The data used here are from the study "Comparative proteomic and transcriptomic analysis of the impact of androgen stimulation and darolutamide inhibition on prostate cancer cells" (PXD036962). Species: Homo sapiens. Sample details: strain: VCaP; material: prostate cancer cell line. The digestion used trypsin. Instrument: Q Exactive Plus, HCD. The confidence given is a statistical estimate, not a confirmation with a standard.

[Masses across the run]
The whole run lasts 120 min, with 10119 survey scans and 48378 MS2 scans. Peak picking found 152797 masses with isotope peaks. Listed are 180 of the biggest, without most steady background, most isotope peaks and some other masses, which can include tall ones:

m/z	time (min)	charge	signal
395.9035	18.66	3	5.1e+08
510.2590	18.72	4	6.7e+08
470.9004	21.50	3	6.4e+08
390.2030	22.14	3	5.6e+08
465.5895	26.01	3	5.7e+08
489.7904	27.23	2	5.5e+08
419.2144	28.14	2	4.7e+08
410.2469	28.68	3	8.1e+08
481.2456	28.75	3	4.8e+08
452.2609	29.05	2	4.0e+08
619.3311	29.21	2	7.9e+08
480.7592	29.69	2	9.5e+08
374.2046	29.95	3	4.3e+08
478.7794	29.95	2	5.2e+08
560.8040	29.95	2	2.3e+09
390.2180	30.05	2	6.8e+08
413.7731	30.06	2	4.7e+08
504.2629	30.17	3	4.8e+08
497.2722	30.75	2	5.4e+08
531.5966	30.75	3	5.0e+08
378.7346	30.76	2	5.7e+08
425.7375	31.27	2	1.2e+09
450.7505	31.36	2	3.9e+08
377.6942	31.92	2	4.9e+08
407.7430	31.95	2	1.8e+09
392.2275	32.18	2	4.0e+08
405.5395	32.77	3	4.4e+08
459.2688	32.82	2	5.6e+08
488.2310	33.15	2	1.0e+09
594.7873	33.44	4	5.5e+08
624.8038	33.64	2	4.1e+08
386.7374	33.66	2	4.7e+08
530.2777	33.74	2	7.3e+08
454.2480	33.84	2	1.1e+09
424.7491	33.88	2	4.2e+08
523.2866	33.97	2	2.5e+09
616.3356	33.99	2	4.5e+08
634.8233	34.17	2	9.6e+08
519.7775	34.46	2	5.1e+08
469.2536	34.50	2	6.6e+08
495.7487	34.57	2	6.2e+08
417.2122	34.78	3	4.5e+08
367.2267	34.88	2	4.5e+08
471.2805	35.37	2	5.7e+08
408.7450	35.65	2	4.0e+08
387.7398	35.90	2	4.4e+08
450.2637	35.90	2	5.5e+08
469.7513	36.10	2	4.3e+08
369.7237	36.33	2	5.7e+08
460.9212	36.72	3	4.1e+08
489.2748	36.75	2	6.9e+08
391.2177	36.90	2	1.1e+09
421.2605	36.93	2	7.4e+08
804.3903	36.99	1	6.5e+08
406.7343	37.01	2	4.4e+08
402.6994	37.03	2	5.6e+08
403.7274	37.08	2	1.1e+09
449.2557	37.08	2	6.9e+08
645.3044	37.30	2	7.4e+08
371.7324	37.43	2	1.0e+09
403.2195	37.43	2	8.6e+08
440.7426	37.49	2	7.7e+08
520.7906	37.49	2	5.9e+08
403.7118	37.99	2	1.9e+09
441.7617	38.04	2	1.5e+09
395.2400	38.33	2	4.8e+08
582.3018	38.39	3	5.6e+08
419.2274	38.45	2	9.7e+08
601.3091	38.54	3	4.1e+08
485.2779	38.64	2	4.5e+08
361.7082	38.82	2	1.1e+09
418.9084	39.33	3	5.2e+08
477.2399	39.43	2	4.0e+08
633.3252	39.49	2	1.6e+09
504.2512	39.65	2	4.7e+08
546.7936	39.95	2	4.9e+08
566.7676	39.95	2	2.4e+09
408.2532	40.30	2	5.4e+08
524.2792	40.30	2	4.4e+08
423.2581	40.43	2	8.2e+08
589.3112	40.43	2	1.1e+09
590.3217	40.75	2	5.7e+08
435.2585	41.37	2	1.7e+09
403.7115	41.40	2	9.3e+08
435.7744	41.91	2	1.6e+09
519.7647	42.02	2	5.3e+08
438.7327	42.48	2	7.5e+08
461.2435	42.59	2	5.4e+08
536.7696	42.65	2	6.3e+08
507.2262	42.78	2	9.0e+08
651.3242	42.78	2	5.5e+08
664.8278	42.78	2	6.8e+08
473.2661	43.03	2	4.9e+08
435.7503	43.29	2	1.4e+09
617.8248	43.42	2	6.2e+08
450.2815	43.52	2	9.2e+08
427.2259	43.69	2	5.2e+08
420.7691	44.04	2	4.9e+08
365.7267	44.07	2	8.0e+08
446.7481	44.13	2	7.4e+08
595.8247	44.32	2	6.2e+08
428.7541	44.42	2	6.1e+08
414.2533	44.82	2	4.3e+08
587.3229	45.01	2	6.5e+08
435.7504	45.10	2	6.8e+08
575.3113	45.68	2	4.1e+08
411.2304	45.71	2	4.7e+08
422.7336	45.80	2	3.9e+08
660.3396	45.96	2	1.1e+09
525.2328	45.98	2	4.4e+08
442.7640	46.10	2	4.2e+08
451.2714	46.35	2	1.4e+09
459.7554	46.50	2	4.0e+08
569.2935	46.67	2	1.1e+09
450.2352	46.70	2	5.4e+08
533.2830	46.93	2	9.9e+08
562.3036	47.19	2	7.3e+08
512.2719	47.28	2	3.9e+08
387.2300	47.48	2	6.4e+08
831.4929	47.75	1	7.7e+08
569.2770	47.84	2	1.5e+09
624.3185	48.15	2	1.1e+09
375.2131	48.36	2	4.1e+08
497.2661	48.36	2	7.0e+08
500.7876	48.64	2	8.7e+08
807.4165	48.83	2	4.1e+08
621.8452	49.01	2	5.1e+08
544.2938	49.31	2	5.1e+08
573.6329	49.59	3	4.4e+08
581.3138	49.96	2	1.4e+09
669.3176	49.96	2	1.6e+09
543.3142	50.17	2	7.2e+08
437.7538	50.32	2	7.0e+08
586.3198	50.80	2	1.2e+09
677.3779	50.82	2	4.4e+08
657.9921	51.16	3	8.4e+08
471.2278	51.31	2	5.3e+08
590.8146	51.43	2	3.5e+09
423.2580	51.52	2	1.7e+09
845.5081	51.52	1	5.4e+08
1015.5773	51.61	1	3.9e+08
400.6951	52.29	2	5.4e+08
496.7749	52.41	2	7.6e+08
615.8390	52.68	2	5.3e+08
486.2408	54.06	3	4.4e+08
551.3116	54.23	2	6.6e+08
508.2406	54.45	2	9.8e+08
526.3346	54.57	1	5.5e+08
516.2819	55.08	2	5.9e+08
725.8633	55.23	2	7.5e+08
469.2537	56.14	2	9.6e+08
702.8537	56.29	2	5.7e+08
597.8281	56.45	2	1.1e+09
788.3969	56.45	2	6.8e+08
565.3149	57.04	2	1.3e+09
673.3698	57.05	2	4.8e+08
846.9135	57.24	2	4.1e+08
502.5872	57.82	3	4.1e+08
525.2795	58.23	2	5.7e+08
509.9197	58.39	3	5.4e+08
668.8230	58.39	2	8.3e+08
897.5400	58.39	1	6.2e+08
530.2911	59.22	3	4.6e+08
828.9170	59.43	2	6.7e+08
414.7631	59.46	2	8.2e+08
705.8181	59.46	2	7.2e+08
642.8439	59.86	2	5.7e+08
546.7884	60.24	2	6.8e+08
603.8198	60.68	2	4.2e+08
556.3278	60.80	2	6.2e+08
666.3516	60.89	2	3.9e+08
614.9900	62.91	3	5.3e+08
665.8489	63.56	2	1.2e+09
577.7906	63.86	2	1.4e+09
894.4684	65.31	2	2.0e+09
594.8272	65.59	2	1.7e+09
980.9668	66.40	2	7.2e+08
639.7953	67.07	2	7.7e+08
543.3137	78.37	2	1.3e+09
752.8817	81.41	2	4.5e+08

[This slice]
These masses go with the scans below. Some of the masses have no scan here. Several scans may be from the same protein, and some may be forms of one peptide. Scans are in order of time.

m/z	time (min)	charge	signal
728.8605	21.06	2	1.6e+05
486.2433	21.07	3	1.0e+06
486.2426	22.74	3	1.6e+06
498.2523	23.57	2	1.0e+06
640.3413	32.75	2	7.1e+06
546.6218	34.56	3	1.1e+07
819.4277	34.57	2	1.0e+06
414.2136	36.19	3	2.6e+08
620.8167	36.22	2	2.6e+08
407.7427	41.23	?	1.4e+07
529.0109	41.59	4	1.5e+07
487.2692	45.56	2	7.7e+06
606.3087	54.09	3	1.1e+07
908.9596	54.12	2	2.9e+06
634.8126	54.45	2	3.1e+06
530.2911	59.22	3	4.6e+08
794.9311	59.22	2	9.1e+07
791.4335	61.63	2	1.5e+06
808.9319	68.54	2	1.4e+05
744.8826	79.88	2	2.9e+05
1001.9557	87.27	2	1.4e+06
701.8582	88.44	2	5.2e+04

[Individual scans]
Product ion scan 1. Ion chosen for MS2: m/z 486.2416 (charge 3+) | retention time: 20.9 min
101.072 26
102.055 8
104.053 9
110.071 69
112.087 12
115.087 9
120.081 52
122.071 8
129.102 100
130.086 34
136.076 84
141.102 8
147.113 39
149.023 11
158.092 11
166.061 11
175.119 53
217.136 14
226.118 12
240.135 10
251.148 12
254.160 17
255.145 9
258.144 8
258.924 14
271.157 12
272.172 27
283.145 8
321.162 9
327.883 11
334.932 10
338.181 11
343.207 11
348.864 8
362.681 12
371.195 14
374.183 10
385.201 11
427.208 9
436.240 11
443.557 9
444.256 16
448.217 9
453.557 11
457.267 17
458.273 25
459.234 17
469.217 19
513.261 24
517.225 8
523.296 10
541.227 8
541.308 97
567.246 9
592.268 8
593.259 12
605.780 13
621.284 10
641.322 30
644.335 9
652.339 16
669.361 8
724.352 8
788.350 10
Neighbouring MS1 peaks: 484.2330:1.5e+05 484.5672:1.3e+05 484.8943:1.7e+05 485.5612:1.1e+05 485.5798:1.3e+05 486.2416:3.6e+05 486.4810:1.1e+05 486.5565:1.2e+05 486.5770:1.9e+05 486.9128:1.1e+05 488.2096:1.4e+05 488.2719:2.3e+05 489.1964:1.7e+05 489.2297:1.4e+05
Annotated peaks:
m/z 175.119: y1 +R
m/z 272.172: y2 +P
m/z 343.207: y3 +A
m/z 444.256: y4 +T
m/z 541.308: y5 +P
m/z 271.157: y5++
m/z 669.361: y6 +Q
m/z 254.160: b2 +RP
m/z 385.201: b3 +M
m/z 513.261: b4 +Q
m/z 641.322: b5 +Q
m/z 321.162: b5++
m/z 788.350: b6 +M(ox)
m/z 158.092: y1-NH3
m/z 255.145: y2-NH3
m/z 523.296: y5-H2O
m/z 652.339: y6-NH3
m/z 724.352: b6-CH4SO
m/z 101.072: imm(Q)
m/z 104.053: imm(M)
m/z 112.087: imm(R-NH3)
Best match: RPMQQM(ox)QPTAPR
P(correct): 0.99
From: RNA-binding protein 33 (RBM33, Q96EV2)

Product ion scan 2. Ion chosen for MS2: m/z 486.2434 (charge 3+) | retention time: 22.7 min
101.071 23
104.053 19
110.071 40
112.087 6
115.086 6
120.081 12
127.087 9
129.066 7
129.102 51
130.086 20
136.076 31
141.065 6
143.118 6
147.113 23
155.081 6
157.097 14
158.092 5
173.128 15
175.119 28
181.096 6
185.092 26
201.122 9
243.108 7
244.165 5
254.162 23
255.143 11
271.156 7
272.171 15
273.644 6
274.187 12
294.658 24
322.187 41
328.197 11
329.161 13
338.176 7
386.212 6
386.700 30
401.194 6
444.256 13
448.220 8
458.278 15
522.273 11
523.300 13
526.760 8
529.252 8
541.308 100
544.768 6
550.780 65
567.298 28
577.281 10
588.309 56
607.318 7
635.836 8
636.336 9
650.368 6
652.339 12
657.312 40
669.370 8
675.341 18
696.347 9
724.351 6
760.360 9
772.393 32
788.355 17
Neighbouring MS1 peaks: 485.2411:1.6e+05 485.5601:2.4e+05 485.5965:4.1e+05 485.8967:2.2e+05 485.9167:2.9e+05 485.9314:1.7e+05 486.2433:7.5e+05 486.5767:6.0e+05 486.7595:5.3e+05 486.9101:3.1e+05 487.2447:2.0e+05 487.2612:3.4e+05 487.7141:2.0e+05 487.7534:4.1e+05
Same precursor as scan 1, but 2 min later. A modification may sit on another residue here, which would move the fragments between the two sites. Recurring here: scan 1's b2, b6, y1, y2, y4, y5, y5++ and y6.
Annotated peaks:
m/z 175.119: y1 +R
m/z 272.171: y2 +P
m/z 444.256: y4 +TA
m/z 541.308: y5 +P
m/z 271.156: y5++
m/z 669.370: y6 +Q
m/z 254.162: b2 +RP
m/z 401.194: b3 +M(ox)
m/z 529.252: b4 +Q
m/z 657.312: b5 +Q
m/z 329.161: b5++
m/z 788.355: b6 +M
m/z 158.092: y1-NH3
m/z 255.143: y2-NH3
m/z 523.300: y5-H2O
m/z 652.339: y6-NH3
m/z 724.351: b6-CH4SO
m/z 760.360: a6
m/z 101.071: imm(Q)
m/z 104.053: imm(M)
m/z 112.087: imm(R-NH3)
Best match: RPM(ox)QQMQPTAPR
P(correct): 0.99
From: RNA-binding protein 33 (RBM33, Q96EV2)

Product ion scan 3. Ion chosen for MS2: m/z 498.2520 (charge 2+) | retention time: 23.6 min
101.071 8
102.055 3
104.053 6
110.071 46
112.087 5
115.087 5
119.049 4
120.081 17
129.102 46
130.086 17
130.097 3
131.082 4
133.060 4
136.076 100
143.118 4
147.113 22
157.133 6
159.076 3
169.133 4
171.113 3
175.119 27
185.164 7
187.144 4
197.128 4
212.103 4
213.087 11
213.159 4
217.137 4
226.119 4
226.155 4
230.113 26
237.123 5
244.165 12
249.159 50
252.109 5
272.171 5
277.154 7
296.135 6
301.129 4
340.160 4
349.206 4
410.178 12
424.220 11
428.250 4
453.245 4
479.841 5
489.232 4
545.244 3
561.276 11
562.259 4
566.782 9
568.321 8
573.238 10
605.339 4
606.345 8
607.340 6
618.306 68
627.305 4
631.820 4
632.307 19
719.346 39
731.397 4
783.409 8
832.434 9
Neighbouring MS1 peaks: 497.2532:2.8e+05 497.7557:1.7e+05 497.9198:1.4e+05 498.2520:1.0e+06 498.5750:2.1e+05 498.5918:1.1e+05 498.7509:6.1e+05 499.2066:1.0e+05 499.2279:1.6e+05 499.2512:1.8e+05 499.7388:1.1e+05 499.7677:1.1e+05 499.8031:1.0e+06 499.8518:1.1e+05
Annotated peaks:
m/z 147.113: y1 +K
m/z 424.220: y3 +NY
m/z 561.276: y4 +H
m/z 719.346: y6 +SA
m/z 832.434: y7 +L
m/z 277.154: b2 +YL
m/z 129.102: y1-H2O
m/z 130.086: y1-NH3
m/z 249.159: a2
m/z 131.082: int(SA-CO)
m/z 159.076: int(SA)
m/z 252.109: int(HN)
m/z 296.135: int(SAH)
m/z 410.178: int(SAHN)
m/z 110.071: imm(H)
m/z 136.076: imm(Y)
Best match: YLSAHNYK
P(correct): 0.99
From: Mechanosensitive cation channel TMEM63B (TMEM63B, Q5T3F8)

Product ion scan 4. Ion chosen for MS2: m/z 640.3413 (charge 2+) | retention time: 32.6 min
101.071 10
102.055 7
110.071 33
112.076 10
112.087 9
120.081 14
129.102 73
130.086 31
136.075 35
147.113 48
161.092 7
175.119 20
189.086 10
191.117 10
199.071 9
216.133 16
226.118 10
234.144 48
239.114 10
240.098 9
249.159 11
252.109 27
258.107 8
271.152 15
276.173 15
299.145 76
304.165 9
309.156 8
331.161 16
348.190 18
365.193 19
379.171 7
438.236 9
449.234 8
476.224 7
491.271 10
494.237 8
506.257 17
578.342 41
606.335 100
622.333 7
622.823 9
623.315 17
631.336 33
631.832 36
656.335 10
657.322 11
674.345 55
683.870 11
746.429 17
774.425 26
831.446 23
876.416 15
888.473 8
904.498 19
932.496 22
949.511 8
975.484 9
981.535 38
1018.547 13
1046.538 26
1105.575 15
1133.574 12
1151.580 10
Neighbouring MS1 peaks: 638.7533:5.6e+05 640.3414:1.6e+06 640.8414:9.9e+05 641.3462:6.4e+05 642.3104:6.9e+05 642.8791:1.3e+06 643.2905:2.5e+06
Annotated peaks:
m/z 147.113: y1 +K
m/z 234.144: y2 +S
m/z 348.190: y3 +N
m/z 449.234: y4 +T
m/z 506.257: y5 +G
m/z 674.345: y7 +PA
m/z 981.535: y10 +PPL
m/z 491.271: y10++
m/z 299.145: b2 +(fo)-NR
m/z 606.335: b5 +PPL
m/z 774.425: b7 +PA
m/z 831.446: b8 +G
m/z 932.496: b9 +T
m/z 1046.538: b10 +N
m/z 1133.574: b11 +S
m/z 129.102: y1-H2O
m/z 130.086: y1-NH3
m/z 216.133: y2-H2O
m/z 331.161: y3-NH3
m/z 656.335: y7-H2O
m/z 657.322: y7-NH3
m/z 379.171: b3-NH3
m/z 476.224: b4-NH3
m/z 271.152: a2
m/z 578.342: a5
m/z 746.429: a7
m/z 904.498: a9
m/z 1018.547: a10
m/z 1105.575: a11
m/z 631.336: parent-H2O++
m/z 631.832: parent-NH3++
m/z 226.118: int(PAG)
m/z 112.087: imm(R-NH3)
Best match: (fo)-NRPPLPAGTNSK
P(correct): 0.90
From: Lamina-associated polypeptide 2, isoform alpha (TMPO, P42166)

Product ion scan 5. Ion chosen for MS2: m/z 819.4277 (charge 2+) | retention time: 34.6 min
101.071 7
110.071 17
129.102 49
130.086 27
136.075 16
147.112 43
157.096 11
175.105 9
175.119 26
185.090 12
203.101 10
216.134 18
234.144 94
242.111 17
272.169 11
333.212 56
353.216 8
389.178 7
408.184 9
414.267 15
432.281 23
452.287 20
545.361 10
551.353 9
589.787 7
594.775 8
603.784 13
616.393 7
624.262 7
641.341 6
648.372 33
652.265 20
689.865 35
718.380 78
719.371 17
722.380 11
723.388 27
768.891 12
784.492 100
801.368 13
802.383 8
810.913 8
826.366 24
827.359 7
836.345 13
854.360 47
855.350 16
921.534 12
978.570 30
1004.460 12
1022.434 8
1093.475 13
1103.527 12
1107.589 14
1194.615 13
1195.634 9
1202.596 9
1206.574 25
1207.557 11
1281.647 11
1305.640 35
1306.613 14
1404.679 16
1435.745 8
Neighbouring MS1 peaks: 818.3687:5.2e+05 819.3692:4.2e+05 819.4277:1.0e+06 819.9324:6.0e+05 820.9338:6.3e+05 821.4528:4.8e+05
Annotated peaks:
m/z 147.112: y1 +K
m/z 234.144: y2 +S
m/z 333.212: y3 +V
m/z 432.281: y4 +V
m/z 545.361: y5 +L
m/z 616.393: y6 +A
m/z 784.492: y8 +PA
m/z 921.534: y9 +H
m/z 978.570: y10 +G
m/z 641.341: y13++ +SSE
m/z 689.865: y14++ +P
m/z 1435.745: y15 +G
m/z 718.380: y15++
m/z 768.891: y16++ +T
m/z 203.101: b2 +TT
m/z 854.360: b9
m/z 1022.434: b11 +PA
m/z 1093.475: b12 +A
m/z 1206.574: b13 +L
m/z 603.784: b13++
m/z 1305.640: b14 +V
m/z 129.102: y1-H2O
m/z 130.086: y1-NH3
m/z 216.134: y2-H2O
m/z 414.267: y4-H2O
m/z 185.090: b2-H2O
m/z 242.111: b3-H2O
m/z 836.345: b9-H2O
m/z 1004.460: b11-H2O
m/z 594.775: b13-H2O++
m/z 175.105: a2
m/z 826.366: a9
m/z 810.913: parent-NH3++
m/z 353.216: int(PAAL)
m/z 452.287: int(PAALV)
m/z 551.353: int(PAALVV)
m/z 110.071: imm(H)
Best match: TTGPSSEGHPAALVVSK
P(correct): 0.99
From: Protein FAM234B (FAM234B, A2RU67)

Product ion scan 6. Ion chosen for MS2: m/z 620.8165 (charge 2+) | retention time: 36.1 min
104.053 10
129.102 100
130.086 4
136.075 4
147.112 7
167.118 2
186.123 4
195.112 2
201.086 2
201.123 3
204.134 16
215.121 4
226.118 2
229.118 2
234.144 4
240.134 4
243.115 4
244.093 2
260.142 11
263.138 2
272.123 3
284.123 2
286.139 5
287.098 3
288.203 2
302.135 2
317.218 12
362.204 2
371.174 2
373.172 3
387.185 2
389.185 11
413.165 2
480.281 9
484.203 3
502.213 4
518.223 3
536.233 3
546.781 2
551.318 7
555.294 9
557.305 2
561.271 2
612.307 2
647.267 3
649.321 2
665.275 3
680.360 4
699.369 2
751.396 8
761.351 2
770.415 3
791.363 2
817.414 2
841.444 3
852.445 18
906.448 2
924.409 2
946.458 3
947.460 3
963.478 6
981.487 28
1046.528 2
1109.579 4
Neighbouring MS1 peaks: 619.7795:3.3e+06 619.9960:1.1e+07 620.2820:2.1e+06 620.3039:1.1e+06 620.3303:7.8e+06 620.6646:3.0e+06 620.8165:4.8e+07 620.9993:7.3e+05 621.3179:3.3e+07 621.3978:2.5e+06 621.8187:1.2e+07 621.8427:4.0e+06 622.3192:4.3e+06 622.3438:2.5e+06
Annotated peaks:
m/z 147.112: y1 +K
m/z 204.134: y2 +G
m/z 317.218: y3 +L
m/z 480.281: y4 +Y
m/z 551.318: y5 +A
m/z 680.360: y6 +E
m/z 751.396: y7 +A
m/z 852.445: y8 +T
m/z 981.487: y9 +E
m/z 1109.579: y10 +K
m/z 555.294: y10++
m/z 260.142: b2 +MK
m/z 389.185: b3 +E
m/z 561.271: b5 +TA
m/z 761.351: b7 +EA
m/z 924.409: b8 +Y
m/z 129.102: y1-H2O
m/z 130.086: y1-NH3
m/z 186.123: y2-H2O
m/z 963.478: y9-H2O
m/z 546.781: y10-NH3++
m/z 243.115: b2-NH3
m/z 371.174: b3-H2O
m/z 612.307: parent-NH3++
m/z 201.086: int(AE)
m/z 272.123: int(AEA)
m/z 284.123: int(ETA-H2O)
m/z 302.135: int(ETA)
m/z 373.172: int(TAEA)
m/z 104.053: imm(M)
m/z 136.075: imm(Y)
Best match: MKETAEAYLGK
P(correct): 0.99
From: Endoplasmic reticulum chaperone BiP (HSPA5, P11021)

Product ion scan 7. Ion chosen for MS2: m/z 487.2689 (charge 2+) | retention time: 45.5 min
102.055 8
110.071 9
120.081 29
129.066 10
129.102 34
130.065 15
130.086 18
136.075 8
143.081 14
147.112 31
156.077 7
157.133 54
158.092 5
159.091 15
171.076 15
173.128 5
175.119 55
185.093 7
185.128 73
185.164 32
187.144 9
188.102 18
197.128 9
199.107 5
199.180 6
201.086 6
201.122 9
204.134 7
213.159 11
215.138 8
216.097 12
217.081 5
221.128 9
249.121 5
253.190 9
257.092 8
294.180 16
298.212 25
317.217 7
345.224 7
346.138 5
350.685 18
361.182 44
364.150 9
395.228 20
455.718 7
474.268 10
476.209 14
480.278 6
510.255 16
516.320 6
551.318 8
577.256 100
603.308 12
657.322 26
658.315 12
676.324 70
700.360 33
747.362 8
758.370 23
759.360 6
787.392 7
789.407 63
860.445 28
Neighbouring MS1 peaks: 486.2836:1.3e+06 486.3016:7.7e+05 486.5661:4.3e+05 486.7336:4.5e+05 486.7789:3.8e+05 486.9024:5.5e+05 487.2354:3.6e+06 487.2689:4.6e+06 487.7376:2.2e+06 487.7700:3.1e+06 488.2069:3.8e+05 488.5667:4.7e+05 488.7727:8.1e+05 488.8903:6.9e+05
Annotated peaks:
m/z 175.119: y1 +R
m/z 361.182: y3 +AD
m/z 476.209: y4 +D
m/z 577.256: y5 +T
m/z 676.324: y6 +V
m/z 789.407: y7 +L
m/z 860.445: y8 +A
m/z 185.128: b2 +LA
m/z 298.212: b3 +L
m/z 158.092: y1-NH3
m/z 658.315: y6-H2O
m/z 157.133: a2
m/z 173.128: int(VT-CO)
m/z 185.164: int(LV-CO)
m/z 201.122: int(VT)
m/z 213.159: int(LV)
m/z 217.081: int(TD)
Best match: LALVTDADR
P(correct): 0.99
From: Mechanosensitive cation channel TMEM63B (TMEM63B, Q5T3F8)
Likely interfering peptide: NTTFDTFK/2 at m/z 487.23, with y1 147.112, b2 216.097, y2 294.180, y3 395.228, y4 510.255, y5 657.322, y6 758.370

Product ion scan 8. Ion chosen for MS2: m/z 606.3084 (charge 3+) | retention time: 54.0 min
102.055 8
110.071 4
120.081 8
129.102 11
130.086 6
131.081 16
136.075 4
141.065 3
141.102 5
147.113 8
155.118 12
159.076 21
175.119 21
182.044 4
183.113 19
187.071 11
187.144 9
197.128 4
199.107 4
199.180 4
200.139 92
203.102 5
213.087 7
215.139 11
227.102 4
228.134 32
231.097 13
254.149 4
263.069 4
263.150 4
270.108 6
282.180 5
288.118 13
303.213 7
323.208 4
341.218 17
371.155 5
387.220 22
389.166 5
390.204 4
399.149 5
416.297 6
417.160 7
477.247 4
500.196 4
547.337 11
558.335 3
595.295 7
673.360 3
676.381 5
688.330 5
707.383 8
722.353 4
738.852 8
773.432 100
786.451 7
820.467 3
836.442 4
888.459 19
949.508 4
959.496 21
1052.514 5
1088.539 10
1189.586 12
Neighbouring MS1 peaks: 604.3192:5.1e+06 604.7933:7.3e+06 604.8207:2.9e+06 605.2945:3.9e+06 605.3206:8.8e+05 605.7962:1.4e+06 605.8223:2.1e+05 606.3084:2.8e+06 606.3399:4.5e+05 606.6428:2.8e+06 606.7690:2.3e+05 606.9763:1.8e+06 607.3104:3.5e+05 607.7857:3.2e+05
Annotated peaks:
m/z 175.119: y1 +R
m/z 303.213: y2 +K
m/z 416.297: y3 +I
m/z 547.337: y4 +M
m/z 676.381: y5 +E
m/z 773.432: y6 +P
m/z 387.220: y6++
m/z 888.459: y7 +D
m/z 959.496: y8 +A
m/z 1088.539: y9 +E
m/z 1189.586: y10 +T
m/z 595.295: y10++
m/z 688.330: y12++ +GE
m/z 738.852: y13++ +T
m/z 228.134: b2 +NL
m/z 341.218: b3 +L
m/z 323.208: b3-H2O
m/z 200.139: a2
m/z 131.081: int(TG-CO)
m/z 141.065: int(TG-H2O)
m/z 159.076: int(TG)
m/z 187.071: int(GE)
m/z 187.144: int(LT-CO)
m/z 197.128: int(LT-H2O)
m/z 199.107: int(PE-CO)
m/z 203.102: int(ET-CO)
m/z 213.087: int(DP)
m/z 215.139: int(LT)
m/z 227.102: int(PE)
m/z 231.097: int(ET)
m/z 270.108: int(TGE-H2O)
m/z 288.118: int(TGE)
m/z 389.166: int(TGET)
m/z 417.160: int(GETE)
m/z 102.055: imm(E)
Best match: NLLTGETEADPEMIKR
P(correct): 0.99
From: Putative lipid scramblase CLPTM1 (CLPTM1, O96005)

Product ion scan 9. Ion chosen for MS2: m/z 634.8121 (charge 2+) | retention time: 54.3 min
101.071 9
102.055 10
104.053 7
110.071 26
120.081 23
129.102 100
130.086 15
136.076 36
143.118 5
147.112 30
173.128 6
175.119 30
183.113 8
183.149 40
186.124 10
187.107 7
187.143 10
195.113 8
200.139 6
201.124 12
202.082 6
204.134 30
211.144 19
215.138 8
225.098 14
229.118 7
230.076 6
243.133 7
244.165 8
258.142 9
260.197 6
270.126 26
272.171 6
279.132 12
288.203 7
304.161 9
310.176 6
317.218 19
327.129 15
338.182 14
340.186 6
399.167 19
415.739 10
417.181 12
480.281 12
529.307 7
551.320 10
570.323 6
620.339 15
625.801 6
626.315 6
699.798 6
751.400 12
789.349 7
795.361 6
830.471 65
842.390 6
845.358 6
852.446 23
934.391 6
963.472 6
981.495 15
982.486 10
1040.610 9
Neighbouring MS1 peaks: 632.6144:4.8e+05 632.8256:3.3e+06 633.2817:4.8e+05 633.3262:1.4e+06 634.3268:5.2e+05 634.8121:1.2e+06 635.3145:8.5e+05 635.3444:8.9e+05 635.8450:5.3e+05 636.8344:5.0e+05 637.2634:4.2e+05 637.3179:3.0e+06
Relative to scan 6, the neutral mass is about 27.99 Da heavier. Recurring here: scan 6's y1, y2, y3, y4, y5, y7, y8 and y9. Moved by the same mass: scan 6's b3 to 417.181, b7 to 789.349.
Annotated peaks:
m/z 147.112: y1 +K
m/z 204.134: y2 +G
m/z 317.218: y3 +L
m/z 480.281: y4 +Y
m/z 551.320: y5 +A
m/z 751.400: y7 +AE
m/z 852.446: y8 +T
m/z 981.495: y9 +E
m/z 417.181: b3 +(fo)-MKE
m/z 789.349: b7
m/z 129.102: y1-H2O
m/z 130.086: y1-NH3
m/z 186.124: y2-H2O
m/z 187.107: y2-NH3
m/z 963.472: y9-H2O
m/z 270.126: b2-H2O
m/z 399.167: b3-H2O
m/z 934.391: b8-H2O
m/z 625.801: parent-H2O++
m/z 102.055: imm(E)
m/z 104.053: imm(M)
m/z 136.076: imm(Y)
Best match: (fo)-MKETAEAYLGK
P(correct): 0.90
From: Endoplasmic reticulum chaperone BiP (HSPA5, P11021)

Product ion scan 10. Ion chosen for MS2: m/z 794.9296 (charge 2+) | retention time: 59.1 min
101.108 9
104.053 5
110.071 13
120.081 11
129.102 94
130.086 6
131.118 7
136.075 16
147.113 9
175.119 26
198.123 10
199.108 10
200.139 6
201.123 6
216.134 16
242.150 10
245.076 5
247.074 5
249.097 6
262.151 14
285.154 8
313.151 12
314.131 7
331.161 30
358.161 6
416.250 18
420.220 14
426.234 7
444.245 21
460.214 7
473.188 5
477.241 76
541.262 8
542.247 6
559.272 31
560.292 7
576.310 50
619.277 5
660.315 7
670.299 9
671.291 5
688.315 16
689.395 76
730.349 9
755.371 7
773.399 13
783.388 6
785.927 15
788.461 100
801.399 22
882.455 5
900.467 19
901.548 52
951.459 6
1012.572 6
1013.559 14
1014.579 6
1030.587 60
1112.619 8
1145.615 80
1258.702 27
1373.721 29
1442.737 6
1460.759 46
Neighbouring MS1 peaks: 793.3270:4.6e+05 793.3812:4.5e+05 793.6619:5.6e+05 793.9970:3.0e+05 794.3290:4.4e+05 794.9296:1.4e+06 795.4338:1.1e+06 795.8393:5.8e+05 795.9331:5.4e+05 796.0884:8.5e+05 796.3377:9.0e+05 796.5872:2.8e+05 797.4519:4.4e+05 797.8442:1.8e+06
Annotated peaks:
m/z 175.119: y1 +R
m/z 420.220: y4 +GST
m/z 477.241: y5 +G
m/z 576.310: y6 +V
m/z 689.395: y7 +L
m/z 788.461: y8 +V
m/z 901.548: y9 +I
m/z 1030.587: y10 +E
m/z 1145.615: y11 +D
m/z 1258.702: y12 +I
m/z 1373.721: y13 +D
m/z 1460.759: y14 +S
m/z 216.134: b2 +KS
m/z 331.161: b3 +D
m/z 444.245: b4 +I
m/z 559.272: b5 +D
m/z 688.315: b6 +E
m/z 801.399: b7 +I
m/z 900.467: b8 +V
m/z 1013.559: b9 +L
m/z 1112.619: b10 +V
m/z 460.214: y5-NH3
m/z 1012.572: y10-H2O
m/z 1442.737: y14-H2O
m/z 198.123: b2-H2O
m/z 199.108: b2-NH3
m/z 313.151: b3-H2O
m/z 314.131: b3-NH3
m/z 426.234: b4-H2O
m/z 541.262: b5-H2O
m/z 542.247: b5-NH3
m/z 670.299: b6-H2O
m/z 671.291: b6-NH3
m/z 783.388: b7-H2O
m/z 882.455: b8-H2O
m/z 101.108: a1
m/z 416.250: a4
m/z 660.315: a6
m/z 773.399: a7
m/z 785.927: parent-H2O++
m/z 245.076: int(DE)
m/z 358.161: int(IDE)
m/z 473.188: int(DIDE)
Best match: KSDIDEIVLVGGSTR
P(correct): 0.99
From: Endoplasmic reticulum chaperone BiP (HSPA5, P11021)

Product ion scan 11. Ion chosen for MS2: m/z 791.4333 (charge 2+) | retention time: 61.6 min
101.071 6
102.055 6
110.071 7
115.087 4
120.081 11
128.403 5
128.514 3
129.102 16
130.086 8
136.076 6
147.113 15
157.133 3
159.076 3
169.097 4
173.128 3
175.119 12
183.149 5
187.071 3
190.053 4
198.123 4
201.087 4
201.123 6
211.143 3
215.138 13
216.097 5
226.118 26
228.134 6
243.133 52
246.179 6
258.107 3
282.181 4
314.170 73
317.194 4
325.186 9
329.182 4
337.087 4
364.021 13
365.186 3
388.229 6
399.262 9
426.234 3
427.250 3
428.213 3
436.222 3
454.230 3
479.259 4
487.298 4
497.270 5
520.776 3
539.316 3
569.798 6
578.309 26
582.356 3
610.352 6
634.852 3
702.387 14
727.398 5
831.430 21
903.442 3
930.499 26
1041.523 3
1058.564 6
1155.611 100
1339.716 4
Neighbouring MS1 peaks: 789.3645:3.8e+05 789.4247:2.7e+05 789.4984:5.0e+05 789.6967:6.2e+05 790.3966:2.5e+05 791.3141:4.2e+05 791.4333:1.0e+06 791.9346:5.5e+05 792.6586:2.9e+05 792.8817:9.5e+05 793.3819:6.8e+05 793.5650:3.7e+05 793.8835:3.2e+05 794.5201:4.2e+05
Annotated peaks:
m/z 175.119: y1 +R
m/z 317.194: y3 +AA
m/z 388.229: y4 +A
m/z 487.298: y5 +V
m/z 702.387: y7 +SQ
m/z 831.430: y8 +E
m/z 930.499: y9 +V
m/z 1058.564: y10 +Q
m/z 1155.611: y11 +P
m/z 578.309: y11++
m/z 634.852: y12++ +L
m/z 243.133: b2 +LE
m/z 314.170: b3 +A
m/z 427.250: b4 +L
m/z 1041.523: y10-NH3
m/z 520.776: y10-H2O++
m/z 569.798: y11-NH3++
m/z 215.138: a2
m/z 399.262: a4
m/z 183.149: int(LP-CO)
m/z 198.123: int(PQ-CO)
m/z 201.087: int(EA)
m/z 211.143: int(LP)
m/z 216.097: int(SQ)
m/z 226.118: int(PQ)
m/z 228.134: int(QV)
m/z 282.181: int(ALP)
m/z 325.186: int(PQV)
m/z 454.230: int(PQVE)
m/z 101.071: imm(Q)
m/z 102.055: imm(E)
Best match: LEALPQVESQVAAAR
P(correct): 0.99
From: Lysine-specific demethylase 5A (KDM5A, P29375)

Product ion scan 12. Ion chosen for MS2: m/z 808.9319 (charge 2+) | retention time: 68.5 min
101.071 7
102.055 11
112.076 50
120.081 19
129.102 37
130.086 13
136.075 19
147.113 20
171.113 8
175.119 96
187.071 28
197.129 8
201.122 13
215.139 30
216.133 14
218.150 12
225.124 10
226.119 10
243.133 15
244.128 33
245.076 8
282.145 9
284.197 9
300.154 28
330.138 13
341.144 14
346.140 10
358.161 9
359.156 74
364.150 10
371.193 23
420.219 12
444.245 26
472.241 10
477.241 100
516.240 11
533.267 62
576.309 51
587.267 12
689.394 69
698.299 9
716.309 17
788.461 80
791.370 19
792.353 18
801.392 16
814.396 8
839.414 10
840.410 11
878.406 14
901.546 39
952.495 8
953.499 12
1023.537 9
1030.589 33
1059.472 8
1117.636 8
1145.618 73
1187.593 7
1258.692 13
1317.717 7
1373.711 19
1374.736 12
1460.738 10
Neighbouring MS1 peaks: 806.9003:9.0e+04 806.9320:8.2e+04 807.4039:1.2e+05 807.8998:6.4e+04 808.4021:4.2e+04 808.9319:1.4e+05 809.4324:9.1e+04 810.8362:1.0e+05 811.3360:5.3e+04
Compared with scan 10, this peptide measures about 28.00 Da heavier. Shared peaks include that scan's y5, y6, y7, y8, y9, y10, y11 and y12. Moved by the same mass: scan 10's b3 to 359.156, b4 to 472.241, b5 to 587.267, b6 to 716.309.
Annotated peaks:
m/z 175.119: y1 +R
m/z 420.219: y4 +GST
m/z 477.241: y5 +G
m/z 576.309: y6 +V
m/z 689.394: y7 +L
m/z 788.461: y8 +V
m/z 901.546: y9 +I
m/z 1030.589: y10 +E
m/z 1145.618: y11 +D
m/z 1258.692: y12 +I
m/z 244.128: b2 +(fo)-KS
m/z 359.156: b3 +D
m/z 472.241: b4 +I
m/z 587.267: b5 +D
m/z 716.309: b6 +E
m/z 226.119: b2-H2O
m/z 341.144: b3-H2O
m/z 698.299: b6-H2O
m/z 1023.537: b9-H2O
m/z 129.102: a1
m/z 216.133: a2
m/z 444.245: a4
m/z 215.139: int(EI-CO)
m/z 225.124: int(EI-H2O)
m/z 243.133: int(EI)
m/z 245.076: int(DE)
m/z 358.161: int(IDE)
m/z 102.055: imm(E)
Best match: (fo)-KSDIDEIVLVGGSTR
P(correct): 0.55
Alternatives: K(fo)SDIDEIVLVGGSTR (prob. 0.25); KS(fo)DIDEIVLVGGSTR (prob. 0.05)
The doubt is over which residue is modified.
From: Endoplasmic reticulum chaperone BiP (HSPA5, P11021)

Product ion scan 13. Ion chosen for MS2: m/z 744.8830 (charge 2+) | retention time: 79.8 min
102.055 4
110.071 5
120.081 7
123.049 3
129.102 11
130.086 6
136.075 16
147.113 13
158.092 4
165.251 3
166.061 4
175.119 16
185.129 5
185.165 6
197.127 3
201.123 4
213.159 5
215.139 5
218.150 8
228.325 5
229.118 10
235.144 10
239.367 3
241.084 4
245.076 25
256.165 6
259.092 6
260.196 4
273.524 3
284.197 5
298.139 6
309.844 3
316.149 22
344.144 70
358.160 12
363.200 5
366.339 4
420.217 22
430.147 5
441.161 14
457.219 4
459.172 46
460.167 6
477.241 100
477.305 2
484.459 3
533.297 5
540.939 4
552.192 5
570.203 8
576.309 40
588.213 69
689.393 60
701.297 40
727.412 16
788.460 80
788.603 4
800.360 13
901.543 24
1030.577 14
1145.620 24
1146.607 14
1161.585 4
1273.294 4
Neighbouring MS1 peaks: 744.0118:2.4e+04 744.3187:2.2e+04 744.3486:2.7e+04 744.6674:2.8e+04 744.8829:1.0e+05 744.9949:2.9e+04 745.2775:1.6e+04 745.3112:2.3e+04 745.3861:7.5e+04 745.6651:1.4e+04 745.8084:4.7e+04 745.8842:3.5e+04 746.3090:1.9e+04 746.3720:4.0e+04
Against scan 10, the neutral mass is about 100.09 Da lighter. Recurring here: that scan's y4, y5, y6, y7, y8, y9, y10 and y11. Moved by the same mass: scan 10's b4 to 344.144 (b3 here), b5 to 459.172 (b4 here), b6 to 588.213 (b5 here), b7 to 701.297 (b6 here), b8 to 800.360 (b7 here).
Annotated peaks:
m/z 175.119: y1 +R
m/z 363.200: y3 +ST
m/z 420.217: y4 +G
m/z 477.241: y5 +G
m/z 576.309: y6 +V
m/z 689.393: y7 +L
m/z 788.460: y8 +V
m/z 901.543: y9 +I
m/z 1030.577: y10 +E
m/z 1145.620: y11 +D
m/z 344.144: b3 +(fo)-SDI
m/z 459.172: b4 +D
m/z 588.213: b5 +E
m/z 701.297: b6 +I
m/z 800.360: b7 +V
m/z 158.092: y1-NH3
m/z 441.161: b4-H2O
m/z 570.203: b5-H2O
m/z 316.149: a3
m/z 185.165: int(IV-CO)
m/z 201.123: int(DI-CO)
m/z 213.159: int(IV)
m/z 229.118: int(DI)
m/z 245.076: int(DE)
m/z 358.160: int(IDE)
m/z 102.055: imm(E)
Best match: (fo)-SDIDEIVLVGGSTR
P(correct): 0.85
From: Endoplasmic reticulum chaperone BiP (HSPA5, P11021)

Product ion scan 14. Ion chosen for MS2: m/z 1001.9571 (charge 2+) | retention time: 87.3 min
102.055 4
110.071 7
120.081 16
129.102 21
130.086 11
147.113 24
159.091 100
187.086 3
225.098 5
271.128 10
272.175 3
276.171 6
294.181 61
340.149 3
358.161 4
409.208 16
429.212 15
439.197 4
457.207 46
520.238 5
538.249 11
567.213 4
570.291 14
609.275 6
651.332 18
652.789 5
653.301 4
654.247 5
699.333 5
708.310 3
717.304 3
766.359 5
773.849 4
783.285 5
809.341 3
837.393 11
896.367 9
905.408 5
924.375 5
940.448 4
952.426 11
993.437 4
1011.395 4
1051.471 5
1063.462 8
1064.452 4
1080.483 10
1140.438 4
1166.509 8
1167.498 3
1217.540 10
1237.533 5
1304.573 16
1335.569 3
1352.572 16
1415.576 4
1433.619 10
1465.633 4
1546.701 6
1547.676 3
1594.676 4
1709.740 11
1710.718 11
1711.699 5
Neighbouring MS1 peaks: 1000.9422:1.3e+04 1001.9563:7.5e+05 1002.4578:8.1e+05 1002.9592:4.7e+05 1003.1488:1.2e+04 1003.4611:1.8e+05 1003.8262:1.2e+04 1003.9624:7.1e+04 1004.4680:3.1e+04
Annotated peaks:
m/z 147.113: y1 +K
m/z 294.181: y2 +F
m/z 409.208: y3 +D
m/z 538.249: y4 +E
m/z 651.332: y5 +I
m/z 766.359: y6 +D
m/z 837.393: y7 +A
m/z 952.426: y8 +D
m/z 1080.483: y9 +Q
m/z 1217.540: y10 +H
m/z 609.275: y10++
m/z 1304.573: y11 +S
m/z 652.789: y11++
m/z 1433.619: y12 +E
m/z 717.304: y12++
m/z 1546.701: y13 +L
m/z 773.849: y13++
m/z 271.128: b2 +(fo)-IE
m/z 457.207: b3 +W
m/z 570.291: b4 +L
m/z 699.333: b5 +E
m/z 1051.471: b8 +SHQ
m/z 1166.509: b9 +D
m/z 1352.572: b11 +AD
m/z 1709.740: b14 +IED
m/z 129.102: y1-H2O
m/z 130.086: y1-NH3
m/z 276.171: y2-H2O
m/z 520.238: y4-H2O
m/z 1063.462: y9-NH3
m/z 708.310: y12-H2O++
m/z 439.197: b3-H2O
m/z 905.408: b7-H2O
m/z 429.212: a3
m/z 993.437: parent-NH3++
m/z 225.098: int(SH)
m/z 340.149: int(DIE-H2O)
m/z 358.161: int(DIE)
m/z 102.055: imm(E)
m/z 110.071: imm(H)
m/z 120.081: imm(F)
m/z 159.091: imm(W)
Best match: (fo)-IEWLESHQDADIEDFK
P(correct): 0.85
From: Endoplasmic reticulum chaperone BiP (HSPA5, P11021)

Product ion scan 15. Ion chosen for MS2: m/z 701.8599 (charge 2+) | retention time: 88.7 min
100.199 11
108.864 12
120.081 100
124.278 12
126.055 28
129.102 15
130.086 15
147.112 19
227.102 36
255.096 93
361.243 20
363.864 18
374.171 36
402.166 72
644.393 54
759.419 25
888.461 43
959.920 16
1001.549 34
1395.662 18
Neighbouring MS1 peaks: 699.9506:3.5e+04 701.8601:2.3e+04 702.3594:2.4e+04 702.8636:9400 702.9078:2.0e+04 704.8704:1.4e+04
Annotated peaks:
m/z 147.112: y1 +K
m/z 361.243: y3 +LT
m/z 644.393: y6 +PSV
m/z 759.419: y7 +D
m/z 888.461: y8 +E
m/z 1001.549: y9 +L
m/z 126.055: b1 +(fo)-P
m/z 255.096: b2 +E
m/z 402.166: b3 +F
m/z 129.102: y1-H2O
m/z 130.086: y1-NH3
m/z 227.102: a2
m/z 374.171: a3
m/z 120.081: imm(F)
Best match: (fo)-PEFLEDPSVLTK
P(correct): 0.85
From: Lamina-associated polypeptide 2, isoform alpha (TMPO, P42166)

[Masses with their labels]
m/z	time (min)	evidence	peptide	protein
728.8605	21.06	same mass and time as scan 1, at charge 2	RPMQQM(ox)QPTAPR	RBM33
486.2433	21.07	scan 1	RPMQQM(ox)QPTAPR	RBM33
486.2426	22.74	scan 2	RPM(ox)QQMQPTAPR	RBM33
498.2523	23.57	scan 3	YLSAHNYK	TMEM63B
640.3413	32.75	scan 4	(fo)-NRPPLPAGTNSK	TMPO
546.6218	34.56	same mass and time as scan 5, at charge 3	TTGPSSEGHPAALVVSK	FAM234B
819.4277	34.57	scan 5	TTGPSSEGHPAALVVSK	FAM234B
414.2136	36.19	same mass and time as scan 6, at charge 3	MKETAEAYLGK	HSPA5
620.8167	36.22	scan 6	MKETAEAYLGK	HSPA5
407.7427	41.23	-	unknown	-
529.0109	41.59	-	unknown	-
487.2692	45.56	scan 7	LALVTDADR	TMEM63B
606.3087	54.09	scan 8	NLLTGETEADPEMIKR	CLPTM1
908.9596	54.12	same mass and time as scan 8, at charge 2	NLLTGETEADPEMIKR	CLPTM1
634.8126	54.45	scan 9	(fo)-MKETAEAYLGK	HSPA5
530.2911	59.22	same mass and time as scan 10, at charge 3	KSDIDEIVLVGGSTR	HSPA5
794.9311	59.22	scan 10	KSDIDEIVLVGGSTR	HSPA5
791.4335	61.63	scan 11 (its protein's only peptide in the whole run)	LEALPQVESQVAAAR	KDM5A (rests on one peptide)
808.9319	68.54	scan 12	(fo)-KSDIDEIVLVGGSTR (site uncertain)	HSPA5
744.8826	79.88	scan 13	(fo)-SDIDEIVLVGGSTR	HSPA5
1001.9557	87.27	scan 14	(fo)-IEWLESHQDADIEDFK	HSPA5
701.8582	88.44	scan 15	(fo)-PEFLEDPSVLTK	TMPO

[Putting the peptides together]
- Scans 3 and 7: 2 peptides of Mechanosensitive cation channel TMEM63B (TMEM63B, Q5T3F8). These scans cover residues 72-80 and 735-742 of its 832 residues.
- Scans 4 and 15: 2 peptides of Lamina-associated polypeptide 2, isoform alpha (TMPO, P42166). These scans cover residues 2-13 and 49-60 of its 694 residues.
- Scans 6, 9, 10, 12, 13 and 14: 4 peptides of Endoplasmic reticulum chaperone BiP (HSPA5, P11021). These scans cover residues 153-163, 353-367 and 602-617 of its 654 residues.